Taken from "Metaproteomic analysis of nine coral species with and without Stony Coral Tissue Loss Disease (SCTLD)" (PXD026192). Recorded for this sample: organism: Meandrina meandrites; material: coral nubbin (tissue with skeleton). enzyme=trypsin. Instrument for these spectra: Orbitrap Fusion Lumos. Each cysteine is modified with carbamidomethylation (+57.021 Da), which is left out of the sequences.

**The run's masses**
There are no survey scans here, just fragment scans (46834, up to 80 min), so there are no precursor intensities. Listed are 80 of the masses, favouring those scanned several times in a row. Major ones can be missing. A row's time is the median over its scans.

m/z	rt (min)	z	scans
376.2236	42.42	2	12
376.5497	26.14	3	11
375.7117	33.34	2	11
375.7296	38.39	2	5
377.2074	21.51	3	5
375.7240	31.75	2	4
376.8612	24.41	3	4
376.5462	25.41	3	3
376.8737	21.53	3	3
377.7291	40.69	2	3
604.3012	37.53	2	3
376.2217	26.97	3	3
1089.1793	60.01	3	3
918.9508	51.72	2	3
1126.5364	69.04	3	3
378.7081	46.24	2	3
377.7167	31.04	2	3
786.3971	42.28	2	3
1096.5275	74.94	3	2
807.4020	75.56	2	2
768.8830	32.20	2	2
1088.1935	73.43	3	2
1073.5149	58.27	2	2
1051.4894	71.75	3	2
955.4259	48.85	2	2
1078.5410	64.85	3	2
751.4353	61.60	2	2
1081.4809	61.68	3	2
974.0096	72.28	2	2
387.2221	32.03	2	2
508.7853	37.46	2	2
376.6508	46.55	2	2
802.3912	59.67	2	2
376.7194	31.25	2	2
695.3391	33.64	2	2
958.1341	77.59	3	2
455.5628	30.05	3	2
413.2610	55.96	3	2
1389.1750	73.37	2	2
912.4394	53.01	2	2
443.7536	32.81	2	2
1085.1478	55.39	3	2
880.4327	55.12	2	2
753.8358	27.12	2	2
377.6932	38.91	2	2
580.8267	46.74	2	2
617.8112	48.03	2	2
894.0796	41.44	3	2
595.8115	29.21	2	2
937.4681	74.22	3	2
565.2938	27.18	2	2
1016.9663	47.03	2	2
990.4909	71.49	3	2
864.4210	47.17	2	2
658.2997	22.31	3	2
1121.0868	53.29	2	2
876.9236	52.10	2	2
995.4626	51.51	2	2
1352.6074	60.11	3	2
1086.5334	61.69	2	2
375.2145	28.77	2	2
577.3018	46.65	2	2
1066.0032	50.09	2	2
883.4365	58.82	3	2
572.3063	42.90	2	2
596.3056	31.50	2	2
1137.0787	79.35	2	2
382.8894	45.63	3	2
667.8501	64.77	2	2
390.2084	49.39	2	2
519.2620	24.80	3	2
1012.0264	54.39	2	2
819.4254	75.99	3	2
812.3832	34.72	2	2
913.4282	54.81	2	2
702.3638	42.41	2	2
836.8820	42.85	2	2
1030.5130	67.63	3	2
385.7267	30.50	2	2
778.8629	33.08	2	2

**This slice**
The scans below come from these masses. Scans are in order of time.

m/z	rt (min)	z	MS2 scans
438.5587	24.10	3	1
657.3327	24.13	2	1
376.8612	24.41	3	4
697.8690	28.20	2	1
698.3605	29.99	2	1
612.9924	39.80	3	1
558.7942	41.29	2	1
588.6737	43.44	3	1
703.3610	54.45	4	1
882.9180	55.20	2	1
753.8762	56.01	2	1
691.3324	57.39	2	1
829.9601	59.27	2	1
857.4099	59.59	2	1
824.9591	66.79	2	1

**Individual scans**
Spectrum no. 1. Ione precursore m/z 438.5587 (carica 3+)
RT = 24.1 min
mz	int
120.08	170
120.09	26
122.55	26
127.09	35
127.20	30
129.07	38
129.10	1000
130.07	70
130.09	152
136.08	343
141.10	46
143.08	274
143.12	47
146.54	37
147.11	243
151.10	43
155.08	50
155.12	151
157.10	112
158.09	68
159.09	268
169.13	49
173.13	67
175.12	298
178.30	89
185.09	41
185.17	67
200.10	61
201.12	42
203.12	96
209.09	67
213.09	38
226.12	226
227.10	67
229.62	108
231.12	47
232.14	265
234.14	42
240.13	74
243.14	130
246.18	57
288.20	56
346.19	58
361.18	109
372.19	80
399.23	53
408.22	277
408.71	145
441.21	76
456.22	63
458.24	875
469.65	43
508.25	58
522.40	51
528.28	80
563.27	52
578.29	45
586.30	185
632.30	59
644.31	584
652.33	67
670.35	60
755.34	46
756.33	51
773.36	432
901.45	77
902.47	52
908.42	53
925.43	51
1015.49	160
Peak identities:
- 175.12: y(1)
- 232.14: y(2)
- 361.18: y(3)
- 458.24: y(4)
- 229.62: y(4)(2+)
- 644.31: y(5)
- 773.36: y(6)
- 901.45: y(7)
- 1015.49: y(8)
- 508.25: y(8)(2+)
- 372.19: y(9)(3+)
- 143.08: b(2)
- 200.10: b(3)
- 670.35: b(7)
- 158.09: y(1)-NH3
- 441.21: y(4)-NH3
- 755.34: y(6)-H2O
- 756.33: y(6)-NH3
- 129.07: int(AG)
- 129.10: int(GV-CO)
- 157.10: int(GV)
- 209.09: int(PE-H2O)
- 227.10: int(PE)
- 243.14: int(NK)
- 399.23: int(GVNK)
- 159.09: immonium W
What it could be:
- AAGVNKEWPEGR - high, 99%

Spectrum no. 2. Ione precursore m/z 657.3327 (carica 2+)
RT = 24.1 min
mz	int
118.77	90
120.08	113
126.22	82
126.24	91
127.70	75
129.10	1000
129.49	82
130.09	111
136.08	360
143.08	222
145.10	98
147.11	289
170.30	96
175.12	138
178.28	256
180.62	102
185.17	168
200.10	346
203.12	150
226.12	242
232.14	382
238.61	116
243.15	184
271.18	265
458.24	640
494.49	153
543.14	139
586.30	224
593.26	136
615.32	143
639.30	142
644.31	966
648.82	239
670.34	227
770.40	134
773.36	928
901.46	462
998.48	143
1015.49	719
Same neutral mass as scan 1, in a different charge state and at about the same time. Shared peaks include scan 1's b(7), y(1), y(2), y(4), y(5), y(6), y(7) and y(8).
Peak identities:
- 175.12: y(1)
- 232.14: y(2)
- 458.24: y(4)
- 644.31: y(5)
- 773.36: y(6)
- 901.46: y(7)
- 1015.49: y(8)
- 586.30: y(10)(2+)
- 143.08: b(2)
- 200.10: b(3)
- 670.34: b(7)
- 998.48: y(8)-NH3
- 648.82: parent-NH3(2+)
- 243.15: int(NK)
What it could be:
- AAGVNKEWPEGR - high, 99%

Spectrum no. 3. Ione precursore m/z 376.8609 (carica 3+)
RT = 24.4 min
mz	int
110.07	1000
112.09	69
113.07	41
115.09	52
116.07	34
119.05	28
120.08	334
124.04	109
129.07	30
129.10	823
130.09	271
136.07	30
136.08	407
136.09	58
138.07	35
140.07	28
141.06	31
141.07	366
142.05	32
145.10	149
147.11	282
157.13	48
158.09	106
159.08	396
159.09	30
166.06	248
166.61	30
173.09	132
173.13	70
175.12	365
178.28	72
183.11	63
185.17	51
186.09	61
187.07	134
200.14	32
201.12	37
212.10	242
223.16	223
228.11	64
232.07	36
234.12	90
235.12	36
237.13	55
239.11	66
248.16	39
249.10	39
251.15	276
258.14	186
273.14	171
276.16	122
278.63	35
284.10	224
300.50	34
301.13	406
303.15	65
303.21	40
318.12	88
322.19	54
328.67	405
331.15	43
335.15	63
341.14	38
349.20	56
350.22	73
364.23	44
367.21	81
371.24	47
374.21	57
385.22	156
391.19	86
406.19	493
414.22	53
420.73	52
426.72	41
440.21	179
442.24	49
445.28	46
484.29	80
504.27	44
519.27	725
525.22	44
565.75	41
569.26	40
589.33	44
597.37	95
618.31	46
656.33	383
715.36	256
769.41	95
Peak identities:
- 175.12: y(1)
- 335.15: y(2)
- 406.19: y(3)
- 519.27: y(4)
- 656.33: y(5)
- 328.67: y(5)(2+)
- 769.41: y(6)
- 420.73: y(7)(2+)
- 187.07: b(2)
- 158.09: y(1)-NH3
- 318.12: y(2)-NH3
- 341.14: b(4)-H2O
- 159.08: a(2)
- 322.19: int(ALH)
- 364.23: int(LHI)
- 110.07: immonium H
- 112.09: immonium R-NH3
What it could be:
- GETALHIACR isolated at M+1 - high, 99%

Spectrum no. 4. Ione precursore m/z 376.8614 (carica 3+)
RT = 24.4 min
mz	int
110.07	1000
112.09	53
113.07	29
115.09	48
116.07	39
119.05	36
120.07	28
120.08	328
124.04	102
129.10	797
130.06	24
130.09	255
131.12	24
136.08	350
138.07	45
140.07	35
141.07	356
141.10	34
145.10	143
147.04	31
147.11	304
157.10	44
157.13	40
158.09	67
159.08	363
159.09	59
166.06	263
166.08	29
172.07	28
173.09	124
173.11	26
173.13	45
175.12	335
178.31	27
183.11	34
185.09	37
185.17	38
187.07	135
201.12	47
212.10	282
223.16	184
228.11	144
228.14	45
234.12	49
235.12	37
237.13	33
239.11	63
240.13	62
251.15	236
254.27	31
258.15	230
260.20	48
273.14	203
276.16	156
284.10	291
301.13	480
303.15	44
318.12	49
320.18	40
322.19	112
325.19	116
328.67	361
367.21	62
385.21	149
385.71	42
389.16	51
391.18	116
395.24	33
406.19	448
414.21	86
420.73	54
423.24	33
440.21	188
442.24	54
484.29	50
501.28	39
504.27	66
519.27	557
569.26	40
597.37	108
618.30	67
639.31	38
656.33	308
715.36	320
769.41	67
Peak identities:
- 175.12: y(1)
- 406.19: y(3)
- 519.27: y(4)
- 656.33: y(5)
- 328.67: y(5)(2+)
- 769.41: y(6)
- 385.21: y(6)(2+)
- 420.73: y(7)(2+)
- 187.07: b(2)
- 158.09: y(1)-NH3
- 318.12: y(2)-NH3
- 389.16: y(3)-NH3
- 639.31: y(5)-NH3
- 159.08: a(2)
- 322.19: int(ALH)
- 423.24: int(TALH)
- 110.07: immonium H
- 112.09: immonium R-NH3
What it could be:
- GETALHIACR isolated at M+1 - high, 99%

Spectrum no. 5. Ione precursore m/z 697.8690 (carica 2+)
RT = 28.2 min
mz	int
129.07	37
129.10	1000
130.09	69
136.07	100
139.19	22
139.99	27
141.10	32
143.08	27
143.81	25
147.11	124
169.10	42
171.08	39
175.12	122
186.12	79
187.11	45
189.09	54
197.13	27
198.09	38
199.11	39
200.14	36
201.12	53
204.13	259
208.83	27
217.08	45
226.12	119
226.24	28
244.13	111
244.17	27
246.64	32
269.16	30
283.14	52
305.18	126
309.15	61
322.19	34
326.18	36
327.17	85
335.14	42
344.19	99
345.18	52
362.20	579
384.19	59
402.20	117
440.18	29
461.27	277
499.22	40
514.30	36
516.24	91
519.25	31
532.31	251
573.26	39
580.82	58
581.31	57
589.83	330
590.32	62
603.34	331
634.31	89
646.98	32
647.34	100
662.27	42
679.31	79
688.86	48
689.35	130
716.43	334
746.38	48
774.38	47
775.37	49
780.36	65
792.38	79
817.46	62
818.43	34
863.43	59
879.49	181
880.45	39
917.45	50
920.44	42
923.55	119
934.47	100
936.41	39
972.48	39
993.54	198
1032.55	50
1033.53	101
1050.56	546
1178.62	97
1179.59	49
Peak identities:
- 147.11: y(1)
- 204.13: y(2)
- 305.18: y(3)
- 362.20: y(4)
- 461.27: y(5)
- 532.31: y(6)
- 603.34: y(7)
- 716.43: y(8)
- 879.49: y(9)
- 993.54: y(10)
- 1050.56: y(11)
- 589.83: y(12)(2+)
- 647.34: y(13)(2+)
- 217.08: b(2)
- 345.18: b(3)
- 402.20: b(4)
- 516.24: b(5)
- 679.31: b(6)
- 792.38: b(7)
- 863.43: b(8)
- 934.47: b(9)
- 1033.53: b(10)
- 129.10: y(1)-H2O
- 130.09: y(1)-NH3
- 186.12: y(2)-H2O
- 187.11: y(2)-NH3
- 344.19: y(4)-H2O
- 514.30: y(6)-H2O
- 1032.55: y(11)-H2O
- 580.82: y(12)-H2O(2+)
- 581.31: y(12)-NH3(2+)
- 327.17: b(3)-H2O
- 384.19: b(4)-H2O
- 499.22: b(5)-NH3
- 662.27: b(6)-NH3
- 774.38: b(7)-H2O
- 775.37: b(7)-NH3
- 189.09: a(2)
- 688.86: parent-H2O(2+)
- 689.35: parent-NH3(2+)
- 143.08: int(AA)
- 244.13: int(DK)
- 335.14: int(GNY)
- 136.07: immonium Y
What it could be:
- TDKGNYLAAVGTGK - high, 99%

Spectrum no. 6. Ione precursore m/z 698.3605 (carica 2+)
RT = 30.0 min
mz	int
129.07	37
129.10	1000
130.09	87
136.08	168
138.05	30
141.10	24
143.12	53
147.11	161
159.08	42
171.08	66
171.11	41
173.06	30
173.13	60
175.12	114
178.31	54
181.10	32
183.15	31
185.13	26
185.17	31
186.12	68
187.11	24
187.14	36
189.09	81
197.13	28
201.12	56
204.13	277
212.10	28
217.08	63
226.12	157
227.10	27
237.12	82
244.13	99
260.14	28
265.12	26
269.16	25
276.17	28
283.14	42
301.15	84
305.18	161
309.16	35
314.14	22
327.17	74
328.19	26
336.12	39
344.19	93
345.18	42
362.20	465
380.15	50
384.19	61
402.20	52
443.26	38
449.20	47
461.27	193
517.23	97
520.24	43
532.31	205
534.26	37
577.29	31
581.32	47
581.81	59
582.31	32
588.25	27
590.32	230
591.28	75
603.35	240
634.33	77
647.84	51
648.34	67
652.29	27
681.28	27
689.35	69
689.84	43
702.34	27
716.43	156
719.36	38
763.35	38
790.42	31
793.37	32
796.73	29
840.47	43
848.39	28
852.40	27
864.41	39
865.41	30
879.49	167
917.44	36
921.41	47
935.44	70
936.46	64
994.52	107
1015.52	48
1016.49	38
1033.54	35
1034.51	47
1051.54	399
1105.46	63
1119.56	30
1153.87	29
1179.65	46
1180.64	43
Relative to scan 5, this peptide measures about 0.98 Da heavier. Shared peaks include scan 5's y(2), y(3), y(4), y(5), y(6), y(7), y(8) and y(9). Shifted by that mass: that scan's b(5) to 517.23, b(7) to 793.37, b(8) to 864.41, b(9) to 935.44, b(10) to 1034.51.
Peak identities:
- 147.11: y(1)
- 204.13: y(2)
- 305.18: y(3)
- 362.20: y(4)
- 461.27: y(5)
- 532.31: y(6)
- 603.35: y(7)
- 716.43: y(8)
- 879.49: y(9)
- 994.52: y(10)
- 1051.54: y(11)
- 1179.65: y(12)
- 590.32: y(12)(2+)
- 647.84: y(13)(2+)
- 217.08: b(2)
- 345.18: b(3)
- 402.20: b(4)
- 517.23: b(5)
- 793.37: b(7)
- 864.41: b(8)
- 935.44: b(9)
- 1034.51: b(10)
- 129.10: y(1)-H2O
- 130.09: y(1)-NH3
- 186.12: y(2)-H2O
- 187.11: y(2)-NH3
- 344.19: y(4)-H2O
- 443.26: y(5)-H2O
- 1033.54: y(11)-H2O
- 581.32: y(12)-H2O(2+)
- 581.81: y(12)-NH3(2+)
- 327.17: b(3)-H2O
- 384.19: b(4)-H2O
- 917.44: b(9)-H2O
- 1016.49: b(10)-H2O
- 189.09: a(2)
- 689.35: parent-H2O(2+)
- 689.84: parent-NH3(2+)
- 143.12: int(AV-CO)
- 159.08: int(GT)
- 171.11: int(AV)
- 173.06: int(GN[Deamidated])
- 185.13: int(LA)
- 244.13: int(DK)
- 301.15: int(DKG)
- 336.12: int(GN[Deamidated]Y)
- 449.20: int(GN[Deamidated]YL)
- 136.08: immonium Y
- 648.34: y(13)(2+) 13C
What it could be:
- TDKGN[Deamidated]YLAAVGTGK - high, 99%

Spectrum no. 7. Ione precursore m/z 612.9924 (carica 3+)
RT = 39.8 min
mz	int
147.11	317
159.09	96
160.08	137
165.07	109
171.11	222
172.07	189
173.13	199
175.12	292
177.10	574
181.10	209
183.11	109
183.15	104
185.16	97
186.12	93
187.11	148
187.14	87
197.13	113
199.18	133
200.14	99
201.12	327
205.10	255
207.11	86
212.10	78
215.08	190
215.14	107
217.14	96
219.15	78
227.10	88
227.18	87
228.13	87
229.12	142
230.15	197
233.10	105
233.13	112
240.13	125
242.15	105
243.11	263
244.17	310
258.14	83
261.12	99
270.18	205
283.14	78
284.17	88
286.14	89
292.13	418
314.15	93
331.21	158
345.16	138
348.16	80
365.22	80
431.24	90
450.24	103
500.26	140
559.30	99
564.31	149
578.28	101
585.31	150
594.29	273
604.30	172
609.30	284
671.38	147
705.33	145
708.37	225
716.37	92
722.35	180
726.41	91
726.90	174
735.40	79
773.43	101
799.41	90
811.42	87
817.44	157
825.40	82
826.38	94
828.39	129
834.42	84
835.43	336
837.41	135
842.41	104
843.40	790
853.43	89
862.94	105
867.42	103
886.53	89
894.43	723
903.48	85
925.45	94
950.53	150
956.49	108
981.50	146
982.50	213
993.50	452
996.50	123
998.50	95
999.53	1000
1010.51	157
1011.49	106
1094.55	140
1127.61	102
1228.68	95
Peak identities:
- 147.11: y(1)
- 284.17: y(2)
- 431.24: y(3)
- 559.30: y(4)
- 773.43: y(6)
- 999.53: y(8)
- 500.26: y(8)(2+)
- 1127.61: y(9)
- 564.31: y(9)(2+)
- 1228.68: y(10)
- 671.38: y(11)(2+)
- 735.40: y(12)(2+)
- 205.10: b(2)
- 609.30: b(5)
- 981.50: y(8)-H2O
- 982.50: y(8)-NH3
- 726.41: y(12)-H2O(2+)
- 726.90: y(12)-NH3(2+)
- 837.41: b(14)-NH3(2+)
- 177.10: a(2)
What it could be:
- GFYQLTKPETIQFHK - high, 99%

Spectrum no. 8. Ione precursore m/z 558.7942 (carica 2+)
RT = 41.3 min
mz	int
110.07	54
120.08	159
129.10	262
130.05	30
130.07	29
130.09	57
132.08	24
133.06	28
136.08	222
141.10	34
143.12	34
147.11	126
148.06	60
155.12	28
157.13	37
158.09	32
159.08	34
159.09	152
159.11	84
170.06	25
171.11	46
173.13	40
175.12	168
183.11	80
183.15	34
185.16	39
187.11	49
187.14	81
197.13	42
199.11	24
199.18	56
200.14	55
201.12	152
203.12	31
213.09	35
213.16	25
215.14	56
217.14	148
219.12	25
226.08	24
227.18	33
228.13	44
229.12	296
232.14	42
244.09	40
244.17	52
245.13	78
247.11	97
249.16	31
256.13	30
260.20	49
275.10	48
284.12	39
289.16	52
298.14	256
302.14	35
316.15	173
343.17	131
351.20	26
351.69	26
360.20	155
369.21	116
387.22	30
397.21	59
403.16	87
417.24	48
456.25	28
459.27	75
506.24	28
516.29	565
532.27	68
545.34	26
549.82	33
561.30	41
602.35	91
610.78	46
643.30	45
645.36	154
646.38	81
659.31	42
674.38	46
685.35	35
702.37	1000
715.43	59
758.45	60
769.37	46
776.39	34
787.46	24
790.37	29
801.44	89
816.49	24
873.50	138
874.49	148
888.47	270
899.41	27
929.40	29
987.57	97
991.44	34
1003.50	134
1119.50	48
Peak identities:
- 175.12: y(1)
- 232.14: y(2)
- 289.16: y(3)
- 360.20: y(4)
- 459.27: y(5)
- 516.29: y(6)
- 702.37: y(7)
- 351.69: y(7)(2+)
- 801.44: y(8)
- 888.47: y(9)
- 1003.50: y(10)
- 229.12: b(2)
- 316.15: b(3)
- 158.09: y(1)-NH3
- 343.17: y(4)-NH3
- 685.35: y(7)-NH3
- 298.14: b(3)-H2O
- 397.21: b(4)-H2O
- 201.12: a(2)
- 143.12: int(VA-CO)
- 159.11: int(SV-CO)
- 171.11: int(VA)
- 187.11: int(SV)
- 228.13: int(GVA)
- 284.12: int(DSV-H2O)
- 302.14: int(DSV)
- 159.09: immonium W
What it could be:
- LDSVWGVAGGR - high, 99%

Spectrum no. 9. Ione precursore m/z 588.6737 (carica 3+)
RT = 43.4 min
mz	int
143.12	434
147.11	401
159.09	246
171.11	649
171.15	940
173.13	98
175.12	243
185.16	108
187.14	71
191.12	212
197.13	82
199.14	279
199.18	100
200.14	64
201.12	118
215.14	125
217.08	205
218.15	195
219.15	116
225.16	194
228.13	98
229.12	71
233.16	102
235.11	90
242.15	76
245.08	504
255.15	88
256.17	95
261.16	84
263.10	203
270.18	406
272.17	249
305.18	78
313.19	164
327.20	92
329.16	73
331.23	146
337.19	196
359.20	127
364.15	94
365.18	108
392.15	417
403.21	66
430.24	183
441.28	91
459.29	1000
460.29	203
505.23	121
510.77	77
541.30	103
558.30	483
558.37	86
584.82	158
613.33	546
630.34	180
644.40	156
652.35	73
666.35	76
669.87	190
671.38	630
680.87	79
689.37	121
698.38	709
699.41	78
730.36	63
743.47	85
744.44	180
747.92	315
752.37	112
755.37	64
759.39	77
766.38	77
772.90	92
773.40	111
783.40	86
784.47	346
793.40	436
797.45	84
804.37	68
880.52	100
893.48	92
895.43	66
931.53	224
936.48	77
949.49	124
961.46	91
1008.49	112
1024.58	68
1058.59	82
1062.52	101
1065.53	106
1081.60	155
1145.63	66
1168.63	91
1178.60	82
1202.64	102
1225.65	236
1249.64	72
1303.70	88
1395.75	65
Peak identities:
- 147.11: y(1)
- 218.15: y(2)
- 331.23: y(3)
- 644.40: y(6)
- 743.47: y(7)
- 880.52: y(8)
- 1024.58: y(10)
- 1081.60: y(11)
- 541.30: y(11)(2+)
- 1168.63: y(12)
- 584.82: y(12)(2+)
- 1225.65: y(13)
- 613.33: y(13)(2+)
- 669.87: y(14)(2+)
- 1395.75: y(15)
- 698.38: y(15)(2+)
- 747.92: y(16)(2+)
- 171.11: b(2)
- 270.18: b(3)
- 797.45: b(10)
- 200.14: y(2)-H2O
- 201.12: y(2)-NH3
- 689.37: y(15)-H2O(2+)
- 143.12: a(2)
- 228.13: int(GLG)
- 256.17: int(VVG)
- 327.20: int(AVVG)
What it could be:
- VAVVGLGSGGSHVAIELAK - high, 99%
Probable second peptide in the scan: DEFLIQASPR, charge 2, m/z 588.31; its peaks: y(1) 175.12, b(2) 245.08, y(2) 272.17, y(3) 359.20, b(3) 392.15, y(4) 430.24, b(4) 505.23, y(5) 558.30, y(6) 671.38, y(7) 784.47

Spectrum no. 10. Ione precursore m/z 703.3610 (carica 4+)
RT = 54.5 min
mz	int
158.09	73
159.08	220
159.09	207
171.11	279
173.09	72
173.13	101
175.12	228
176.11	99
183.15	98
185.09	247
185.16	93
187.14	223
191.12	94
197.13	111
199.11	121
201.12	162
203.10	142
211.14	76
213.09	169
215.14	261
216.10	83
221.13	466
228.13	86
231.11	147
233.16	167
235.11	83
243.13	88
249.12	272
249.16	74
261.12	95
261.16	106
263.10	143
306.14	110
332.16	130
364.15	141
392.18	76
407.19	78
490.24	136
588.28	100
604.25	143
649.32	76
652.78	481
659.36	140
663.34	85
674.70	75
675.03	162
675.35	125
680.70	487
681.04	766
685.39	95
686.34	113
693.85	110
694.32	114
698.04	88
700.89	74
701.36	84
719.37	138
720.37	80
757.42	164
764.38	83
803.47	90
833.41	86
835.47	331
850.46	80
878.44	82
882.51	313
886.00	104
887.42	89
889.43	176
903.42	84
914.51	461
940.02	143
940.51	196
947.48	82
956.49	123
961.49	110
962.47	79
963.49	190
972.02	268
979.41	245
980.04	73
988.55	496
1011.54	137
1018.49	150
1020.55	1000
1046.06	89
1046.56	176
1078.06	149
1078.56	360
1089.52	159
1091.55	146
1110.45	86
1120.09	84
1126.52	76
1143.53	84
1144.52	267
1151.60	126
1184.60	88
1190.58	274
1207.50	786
Peak identities:
- 700.89: y(11)(2+)
- 757.42: y(12)(2+)
- 886.00: y(15)(2+)
- 914.51: y(16)(2+)
- 972.02: y(17)(2+)
- 1020.55: y(18)(2+)
- 680.70: y(18)(3+)
- 1078.06: y(19)(2+)
- 1151.60: y(20)(2+)
- 159.08: b(2)
- 306.14: b(3)
- 407.19: b(4)
- 882.51: y(16)-CH4SO(2+)
- 940.02: y(17)-CH4SO(2+)
- 988.55: y(18)-CH4SO(2+)
- 1011.54: y(18)-H2O(2+)
- 1046.06: y(19)-CH4SO(2+)
- 364.15: int(TFD)
- 681.04: y(18)(3+) 13C
- 940.51: y(17)-CH4SO(2+) 13C
- 1078.56: y(19)(2+) 13C
What it could be:
- SAFTTFDPDGSGIINEDRLRPLLM[Oxidation]K isolated at M+1 - fairly high, 90%

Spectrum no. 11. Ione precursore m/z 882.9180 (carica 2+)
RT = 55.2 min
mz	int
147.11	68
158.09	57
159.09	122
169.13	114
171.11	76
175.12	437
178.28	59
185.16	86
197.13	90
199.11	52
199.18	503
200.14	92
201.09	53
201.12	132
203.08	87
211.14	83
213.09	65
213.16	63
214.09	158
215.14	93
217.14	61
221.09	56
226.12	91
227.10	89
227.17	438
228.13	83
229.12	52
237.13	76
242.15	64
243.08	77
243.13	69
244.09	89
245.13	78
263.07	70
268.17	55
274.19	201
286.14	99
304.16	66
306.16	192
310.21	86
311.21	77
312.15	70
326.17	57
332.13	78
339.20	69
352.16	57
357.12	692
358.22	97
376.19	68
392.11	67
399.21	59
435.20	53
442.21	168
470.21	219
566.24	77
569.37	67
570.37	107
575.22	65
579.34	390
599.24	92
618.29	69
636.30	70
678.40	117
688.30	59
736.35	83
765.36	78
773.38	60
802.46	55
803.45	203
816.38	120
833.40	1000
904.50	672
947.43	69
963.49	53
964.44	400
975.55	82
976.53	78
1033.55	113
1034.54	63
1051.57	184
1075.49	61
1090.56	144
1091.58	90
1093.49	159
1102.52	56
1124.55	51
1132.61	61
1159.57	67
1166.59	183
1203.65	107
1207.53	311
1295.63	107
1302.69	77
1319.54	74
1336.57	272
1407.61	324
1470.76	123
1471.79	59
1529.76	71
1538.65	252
Peak identities:
- 175.12: y(1)
- 274.19: y(2)
- 579.34: y(5)
- 678.40: y(6)
- 904.50: y(8)
- 1051.57: y(9)
- 1166.59: y(10)
- 1295.63: y(11)
- 243.08: b(2)
- 357.12: b(3)
- 470.21: b(4)
- 599.24: b(5)
- 158.09: y(1)-NH3
- 1033.55: y(9)-H2O
- 1034.54: y(9)-NH3
- 442.21: a(4)
- 268.17: int(VPA)
- 326.17: int(PEV)
What it could be:
- [Gln->pyro-Glu]-QMNLEDFPEVPAHVR - fairly high, 90%

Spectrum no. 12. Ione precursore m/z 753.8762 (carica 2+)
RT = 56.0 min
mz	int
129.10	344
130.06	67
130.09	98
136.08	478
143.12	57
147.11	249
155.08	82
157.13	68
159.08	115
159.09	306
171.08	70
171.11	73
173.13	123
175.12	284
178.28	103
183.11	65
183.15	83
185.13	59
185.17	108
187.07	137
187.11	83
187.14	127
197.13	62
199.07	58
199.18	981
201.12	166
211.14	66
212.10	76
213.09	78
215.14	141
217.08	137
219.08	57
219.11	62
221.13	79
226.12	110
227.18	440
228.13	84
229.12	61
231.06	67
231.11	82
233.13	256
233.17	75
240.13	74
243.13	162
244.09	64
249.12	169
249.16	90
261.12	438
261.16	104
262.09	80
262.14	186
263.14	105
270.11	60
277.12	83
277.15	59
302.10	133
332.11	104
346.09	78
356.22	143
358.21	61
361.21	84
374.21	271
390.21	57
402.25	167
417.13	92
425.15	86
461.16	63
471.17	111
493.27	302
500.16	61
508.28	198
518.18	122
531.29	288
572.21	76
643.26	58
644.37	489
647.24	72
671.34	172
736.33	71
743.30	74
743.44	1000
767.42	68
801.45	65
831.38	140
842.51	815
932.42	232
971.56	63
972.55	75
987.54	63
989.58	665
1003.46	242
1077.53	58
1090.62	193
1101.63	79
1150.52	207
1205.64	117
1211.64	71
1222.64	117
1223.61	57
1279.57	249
Peak identities:
- 175.12: y(1)
- 402.25: y(3)
- 531.29: y(4)
- 743.44: y(6)
- 842.51: y(7)
- 989.58: y(8)
- 1090.62: y(9)
- 1205.64: y(10)
- 187.07: b(2)
- 302.10: b(3)
- 417.13: b(4)
- 518.18: b(5)
- 972.55: y(8)-NH3
- 500.16: b(5)-H2O
- 159.08: a(2)
- 332.11: int(DDT)
- 346.09: int(DDD)
What it could be:
- ADDDTFVIVENLR - fairly high, 95%

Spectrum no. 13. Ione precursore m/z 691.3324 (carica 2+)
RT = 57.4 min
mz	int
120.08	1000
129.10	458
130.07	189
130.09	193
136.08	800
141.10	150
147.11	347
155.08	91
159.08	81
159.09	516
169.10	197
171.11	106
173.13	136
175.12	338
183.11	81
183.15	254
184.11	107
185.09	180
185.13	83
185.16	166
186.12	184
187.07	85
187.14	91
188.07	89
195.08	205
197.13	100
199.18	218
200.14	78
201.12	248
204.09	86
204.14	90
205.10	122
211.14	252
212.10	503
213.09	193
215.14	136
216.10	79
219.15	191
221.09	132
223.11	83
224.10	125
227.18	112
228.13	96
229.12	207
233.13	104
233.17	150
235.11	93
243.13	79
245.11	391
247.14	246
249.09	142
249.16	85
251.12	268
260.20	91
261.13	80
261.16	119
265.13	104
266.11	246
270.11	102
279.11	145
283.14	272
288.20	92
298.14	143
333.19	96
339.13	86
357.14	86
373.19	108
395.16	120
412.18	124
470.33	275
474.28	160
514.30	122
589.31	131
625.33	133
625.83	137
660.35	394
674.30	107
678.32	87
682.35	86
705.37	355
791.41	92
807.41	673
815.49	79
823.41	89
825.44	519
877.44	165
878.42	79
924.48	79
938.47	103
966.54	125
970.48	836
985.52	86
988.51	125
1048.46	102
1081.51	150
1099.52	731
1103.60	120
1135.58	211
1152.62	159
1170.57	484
Peak identities:
- 205.10: y(1)
- 474.28: y(3)
- 589.31: y(4)
- 660.35: y(5)
- 807.41: y(6)
- 970.48: y(7)
- 1099.52: y(8)
- 212.10: b(2)
- 283.14: b(3)
- 412.18: b(4)
- 1081.51: y(8)-H2O
- 195.08: b(2)-NH3
- 265.13: b(3)-H2O
- 266.11: b(3)-NH3
- 395.16: b(4)-NH3
- 184.11: a(2)
- 298.14: int(PAE)
- 120.08: immonium F
- 136.08: immonium Y
- 159.09: immonium W
What it could be:
- NPAEYFADRLW - high, 99%

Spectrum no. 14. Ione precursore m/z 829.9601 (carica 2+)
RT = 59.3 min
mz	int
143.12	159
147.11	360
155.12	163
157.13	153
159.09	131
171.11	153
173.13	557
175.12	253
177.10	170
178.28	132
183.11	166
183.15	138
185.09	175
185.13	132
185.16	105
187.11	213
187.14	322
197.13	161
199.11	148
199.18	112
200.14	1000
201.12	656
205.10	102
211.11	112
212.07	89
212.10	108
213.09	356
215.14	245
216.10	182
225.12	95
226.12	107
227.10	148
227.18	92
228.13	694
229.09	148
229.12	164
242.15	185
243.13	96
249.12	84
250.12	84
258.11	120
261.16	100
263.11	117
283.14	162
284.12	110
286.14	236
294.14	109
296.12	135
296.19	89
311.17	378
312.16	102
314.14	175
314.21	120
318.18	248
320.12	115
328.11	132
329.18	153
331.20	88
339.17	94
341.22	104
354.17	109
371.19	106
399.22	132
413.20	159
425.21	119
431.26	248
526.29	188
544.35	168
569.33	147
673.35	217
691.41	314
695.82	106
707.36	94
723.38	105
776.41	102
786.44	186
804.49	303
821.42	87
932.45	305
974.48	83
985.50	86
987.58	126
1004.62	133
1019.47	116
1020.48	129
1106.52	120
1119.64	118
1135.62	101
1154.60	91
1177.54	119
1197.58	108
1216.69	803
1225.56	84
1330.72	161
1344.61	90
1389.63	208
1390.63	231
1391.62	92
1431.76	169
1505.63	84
Peak identities:
- 147.11: y(1)
- 261.16: y(2)
- 318.18: y(3)
- 431.26: y(4)
- 544.35: y(5)
- 691.41: y(6)
- 804.49: y(7)
- 1004.62: y(9)
- 1119.64: y(10)
- 1216.69: y(11)
- 1330.72: y(12)
- 228.13: b(2)
- 329.18: b(3)
- 987.58: y(9)-NH3
- 211.11: b(2)-NH3
- 311.17: b(3)-H2O
- 312.16: b(3)-NH3
- 425.21: b(4)-H2O
- 200.14: a(2)
- 296.12: int(PN[Deamidated]T-H2O)
- 296.19: int(TVI-H2O)
- 314.14: int(PN[Deamidated]T)
- 314.21: int(TVI)
- 413.20: int(PN[Deamidated]TV)
- 526.29: int(PN[Deamidated]TVI)
- 673.35: int(PN[Deamidated]TVIF)
What it could be:
- NLTNPN[Deamidated]TVIFLIGNK - high, 99%

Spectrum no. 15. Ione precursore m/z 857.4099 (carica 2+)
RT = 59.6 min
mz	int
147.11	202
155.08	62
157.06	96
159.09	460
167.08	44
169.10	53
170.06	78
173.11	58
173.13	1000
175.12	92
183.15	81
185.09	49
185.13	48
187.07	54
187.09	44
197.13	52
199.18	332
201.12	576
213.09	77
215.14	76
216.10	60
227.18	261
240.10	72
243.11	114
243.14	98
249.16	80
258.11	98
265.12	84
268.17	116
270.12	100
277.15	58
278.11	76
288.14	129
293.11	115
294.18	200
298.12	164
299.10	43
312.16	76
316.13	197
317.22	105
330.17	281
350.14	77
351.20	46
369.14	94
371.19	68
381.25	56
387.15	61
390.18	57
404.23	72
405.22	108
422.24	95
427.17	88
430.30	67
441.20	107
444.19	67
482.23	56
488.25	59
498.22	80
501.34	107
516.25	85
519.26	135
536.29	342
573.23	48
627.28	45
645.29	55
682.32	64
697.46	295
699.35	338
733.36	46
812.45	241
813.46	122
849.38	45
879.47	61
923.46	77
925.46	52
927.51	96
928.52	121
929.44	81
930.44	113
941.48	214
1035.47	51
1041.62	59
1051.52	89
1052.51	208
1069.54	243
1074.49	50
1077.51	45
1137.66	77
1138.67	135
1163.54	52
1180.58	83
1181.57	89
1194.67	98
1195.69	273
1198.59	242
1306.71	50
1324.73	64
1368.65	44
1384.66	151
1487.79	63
Peak identities:
- 147.11: y(1)
- 294.18: y(2)
- 422.24: y(3)
- 536.29: y(4)
- 699.35: y(5)
- 941.48: y(7)
- 1069.54: y(8)
- 1198.59: y(9)
- 1384.66: y(10)
- 201.12: b(2)
- 330.17: b(3)
- 516.25: b(4)
- 645.29: b(5)
- 277.15: y(2)-NH3
- 404.23: y(3)-H2O
- 405.22: y(3)-NH3
- 519.26: y(4)-NH3
- 682.32: y(5)-NH3
- 923.46: y(7)-H2O
- 1051.52: y(8)-H2O
- 1052.51: y(8)-NH3
- 1180.58: y(9)-H2O
- 1181.57: y(9)-NH3
- 312.16: b(3)-H2O
- 627.28: b(5)-H2O
- 173.13: a(2)
- 488.25: a(4)
- 215.14: int(LE-CO)
- 240.10: int(EQ-H2O)
- 243.11: int(NQ)
- 243.14: int(LE)
- 258.11: int(EQ)
- 278.11: int(YN)
- 288.14: int(EW-CO)
- 298.12: int(EW-H2O)
- 316.13: int(EW)
- 369.14: int(EQE-H2O)
- 371.19: int(QEL)
- 387.15: int(EQE)
- 390.18: int(NQF)
- 573.23: int(EWEQ)
- 159.09: immonium W
What it could be:
- SLEWEQELYNQFK - high, 99%

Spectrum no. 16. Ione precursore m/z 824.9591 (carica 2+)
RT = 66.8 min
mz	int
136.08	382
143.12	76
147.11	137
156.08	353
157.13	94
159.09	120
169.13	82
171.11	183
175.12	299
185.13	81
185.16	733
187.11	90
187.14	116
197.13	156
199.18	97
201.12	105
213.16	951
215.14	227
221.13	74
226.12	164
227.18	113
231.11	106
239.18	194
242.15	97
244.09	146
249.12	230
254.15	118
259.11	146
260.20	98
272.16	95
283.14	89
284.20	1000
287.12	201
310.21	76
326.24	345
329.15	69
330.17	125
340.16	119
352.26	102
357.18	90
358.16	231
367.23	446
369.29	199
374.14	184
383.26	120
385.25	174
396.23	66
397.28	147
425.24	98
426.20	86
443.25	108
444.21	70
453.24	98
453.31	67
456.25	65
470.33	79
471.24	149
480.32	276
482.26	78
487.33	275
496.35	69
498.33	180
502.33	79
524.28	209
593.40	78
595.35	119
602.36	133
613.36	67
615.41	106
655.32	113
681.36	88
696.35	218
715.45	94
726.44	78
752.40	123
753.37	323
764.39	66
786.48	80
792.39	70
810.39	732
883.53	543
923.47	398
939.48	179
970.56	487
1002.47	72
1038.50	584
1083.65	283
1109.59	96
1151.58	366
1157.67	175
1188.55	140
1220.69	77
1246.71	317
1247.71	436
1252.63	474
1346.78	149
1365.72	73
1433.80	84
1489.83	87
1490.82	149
Peak identities:
- 156.08: y(1)
- 287.12: y(2)
- 358.16: y(3)
- 471.24: y(4)
- 696.35: y(6)
- 753.37: y(7)
- 810.39: y(8)
- 923.47: y(9)
- 1038.50: y(10)
- 1151.58: y(11)
- 1252.63: y(12)
- 1365.72: y(13)
- 171.11: b(2)
- 284.20: b(3)
- 397.28: b(4)
- 498.33: b(5)
- 726.44: b(7)
- 480.32: b(5)-H2O
- 593.40: b(6)-H2O
- 143.12: a(2)
- 369.29: a(4)
- 470.33: a(5)
- 283.14: int(GPQ)
- 330.17: int(TLD)
- 340.16: int(GGPQ)
- 385.25: int(GLLT)
- 396.23: int(GPQL)
- 443.25: int(LTLD)
What it could be:
- LGLLTLDLGGPQLAMH - high, 99%

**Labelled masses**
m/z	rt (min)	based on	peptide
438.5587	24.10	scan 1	AAGVNKEWPEGR
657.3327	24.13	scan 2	AAGVNKEWPEGR
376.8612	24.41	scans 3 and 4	GETALHIACR isolated at M+1
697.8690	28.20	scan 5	TDKGNYLAAVGTGK
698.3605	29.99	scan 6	TDKGN[Deamidated]YLAAVGTGK
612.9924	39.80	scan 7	GFYQLTKPETIQFHK
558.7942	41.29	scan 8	LDSVWGVAGGR
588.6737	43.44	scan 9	VAVVGLGSGGSHVAIELAK
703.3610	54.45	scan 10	SAFTTFDPDGSGIINEDRLRPLLM[Oxidation]K isolated at M+1
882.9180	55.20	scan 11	[Gln->pyro-Glu]-QMNLEDFPEVPAHVR
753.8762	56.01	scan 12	ADDDTFVIVENLR
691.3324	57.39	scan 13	NPAEYFADRLW
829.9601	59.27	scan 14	NLTNPN[Deamidated]TVIFLIGNK
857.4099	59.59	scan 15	SLEWEQELYNQFK
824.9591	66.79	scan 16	LGLLTLDLGGPQLAMH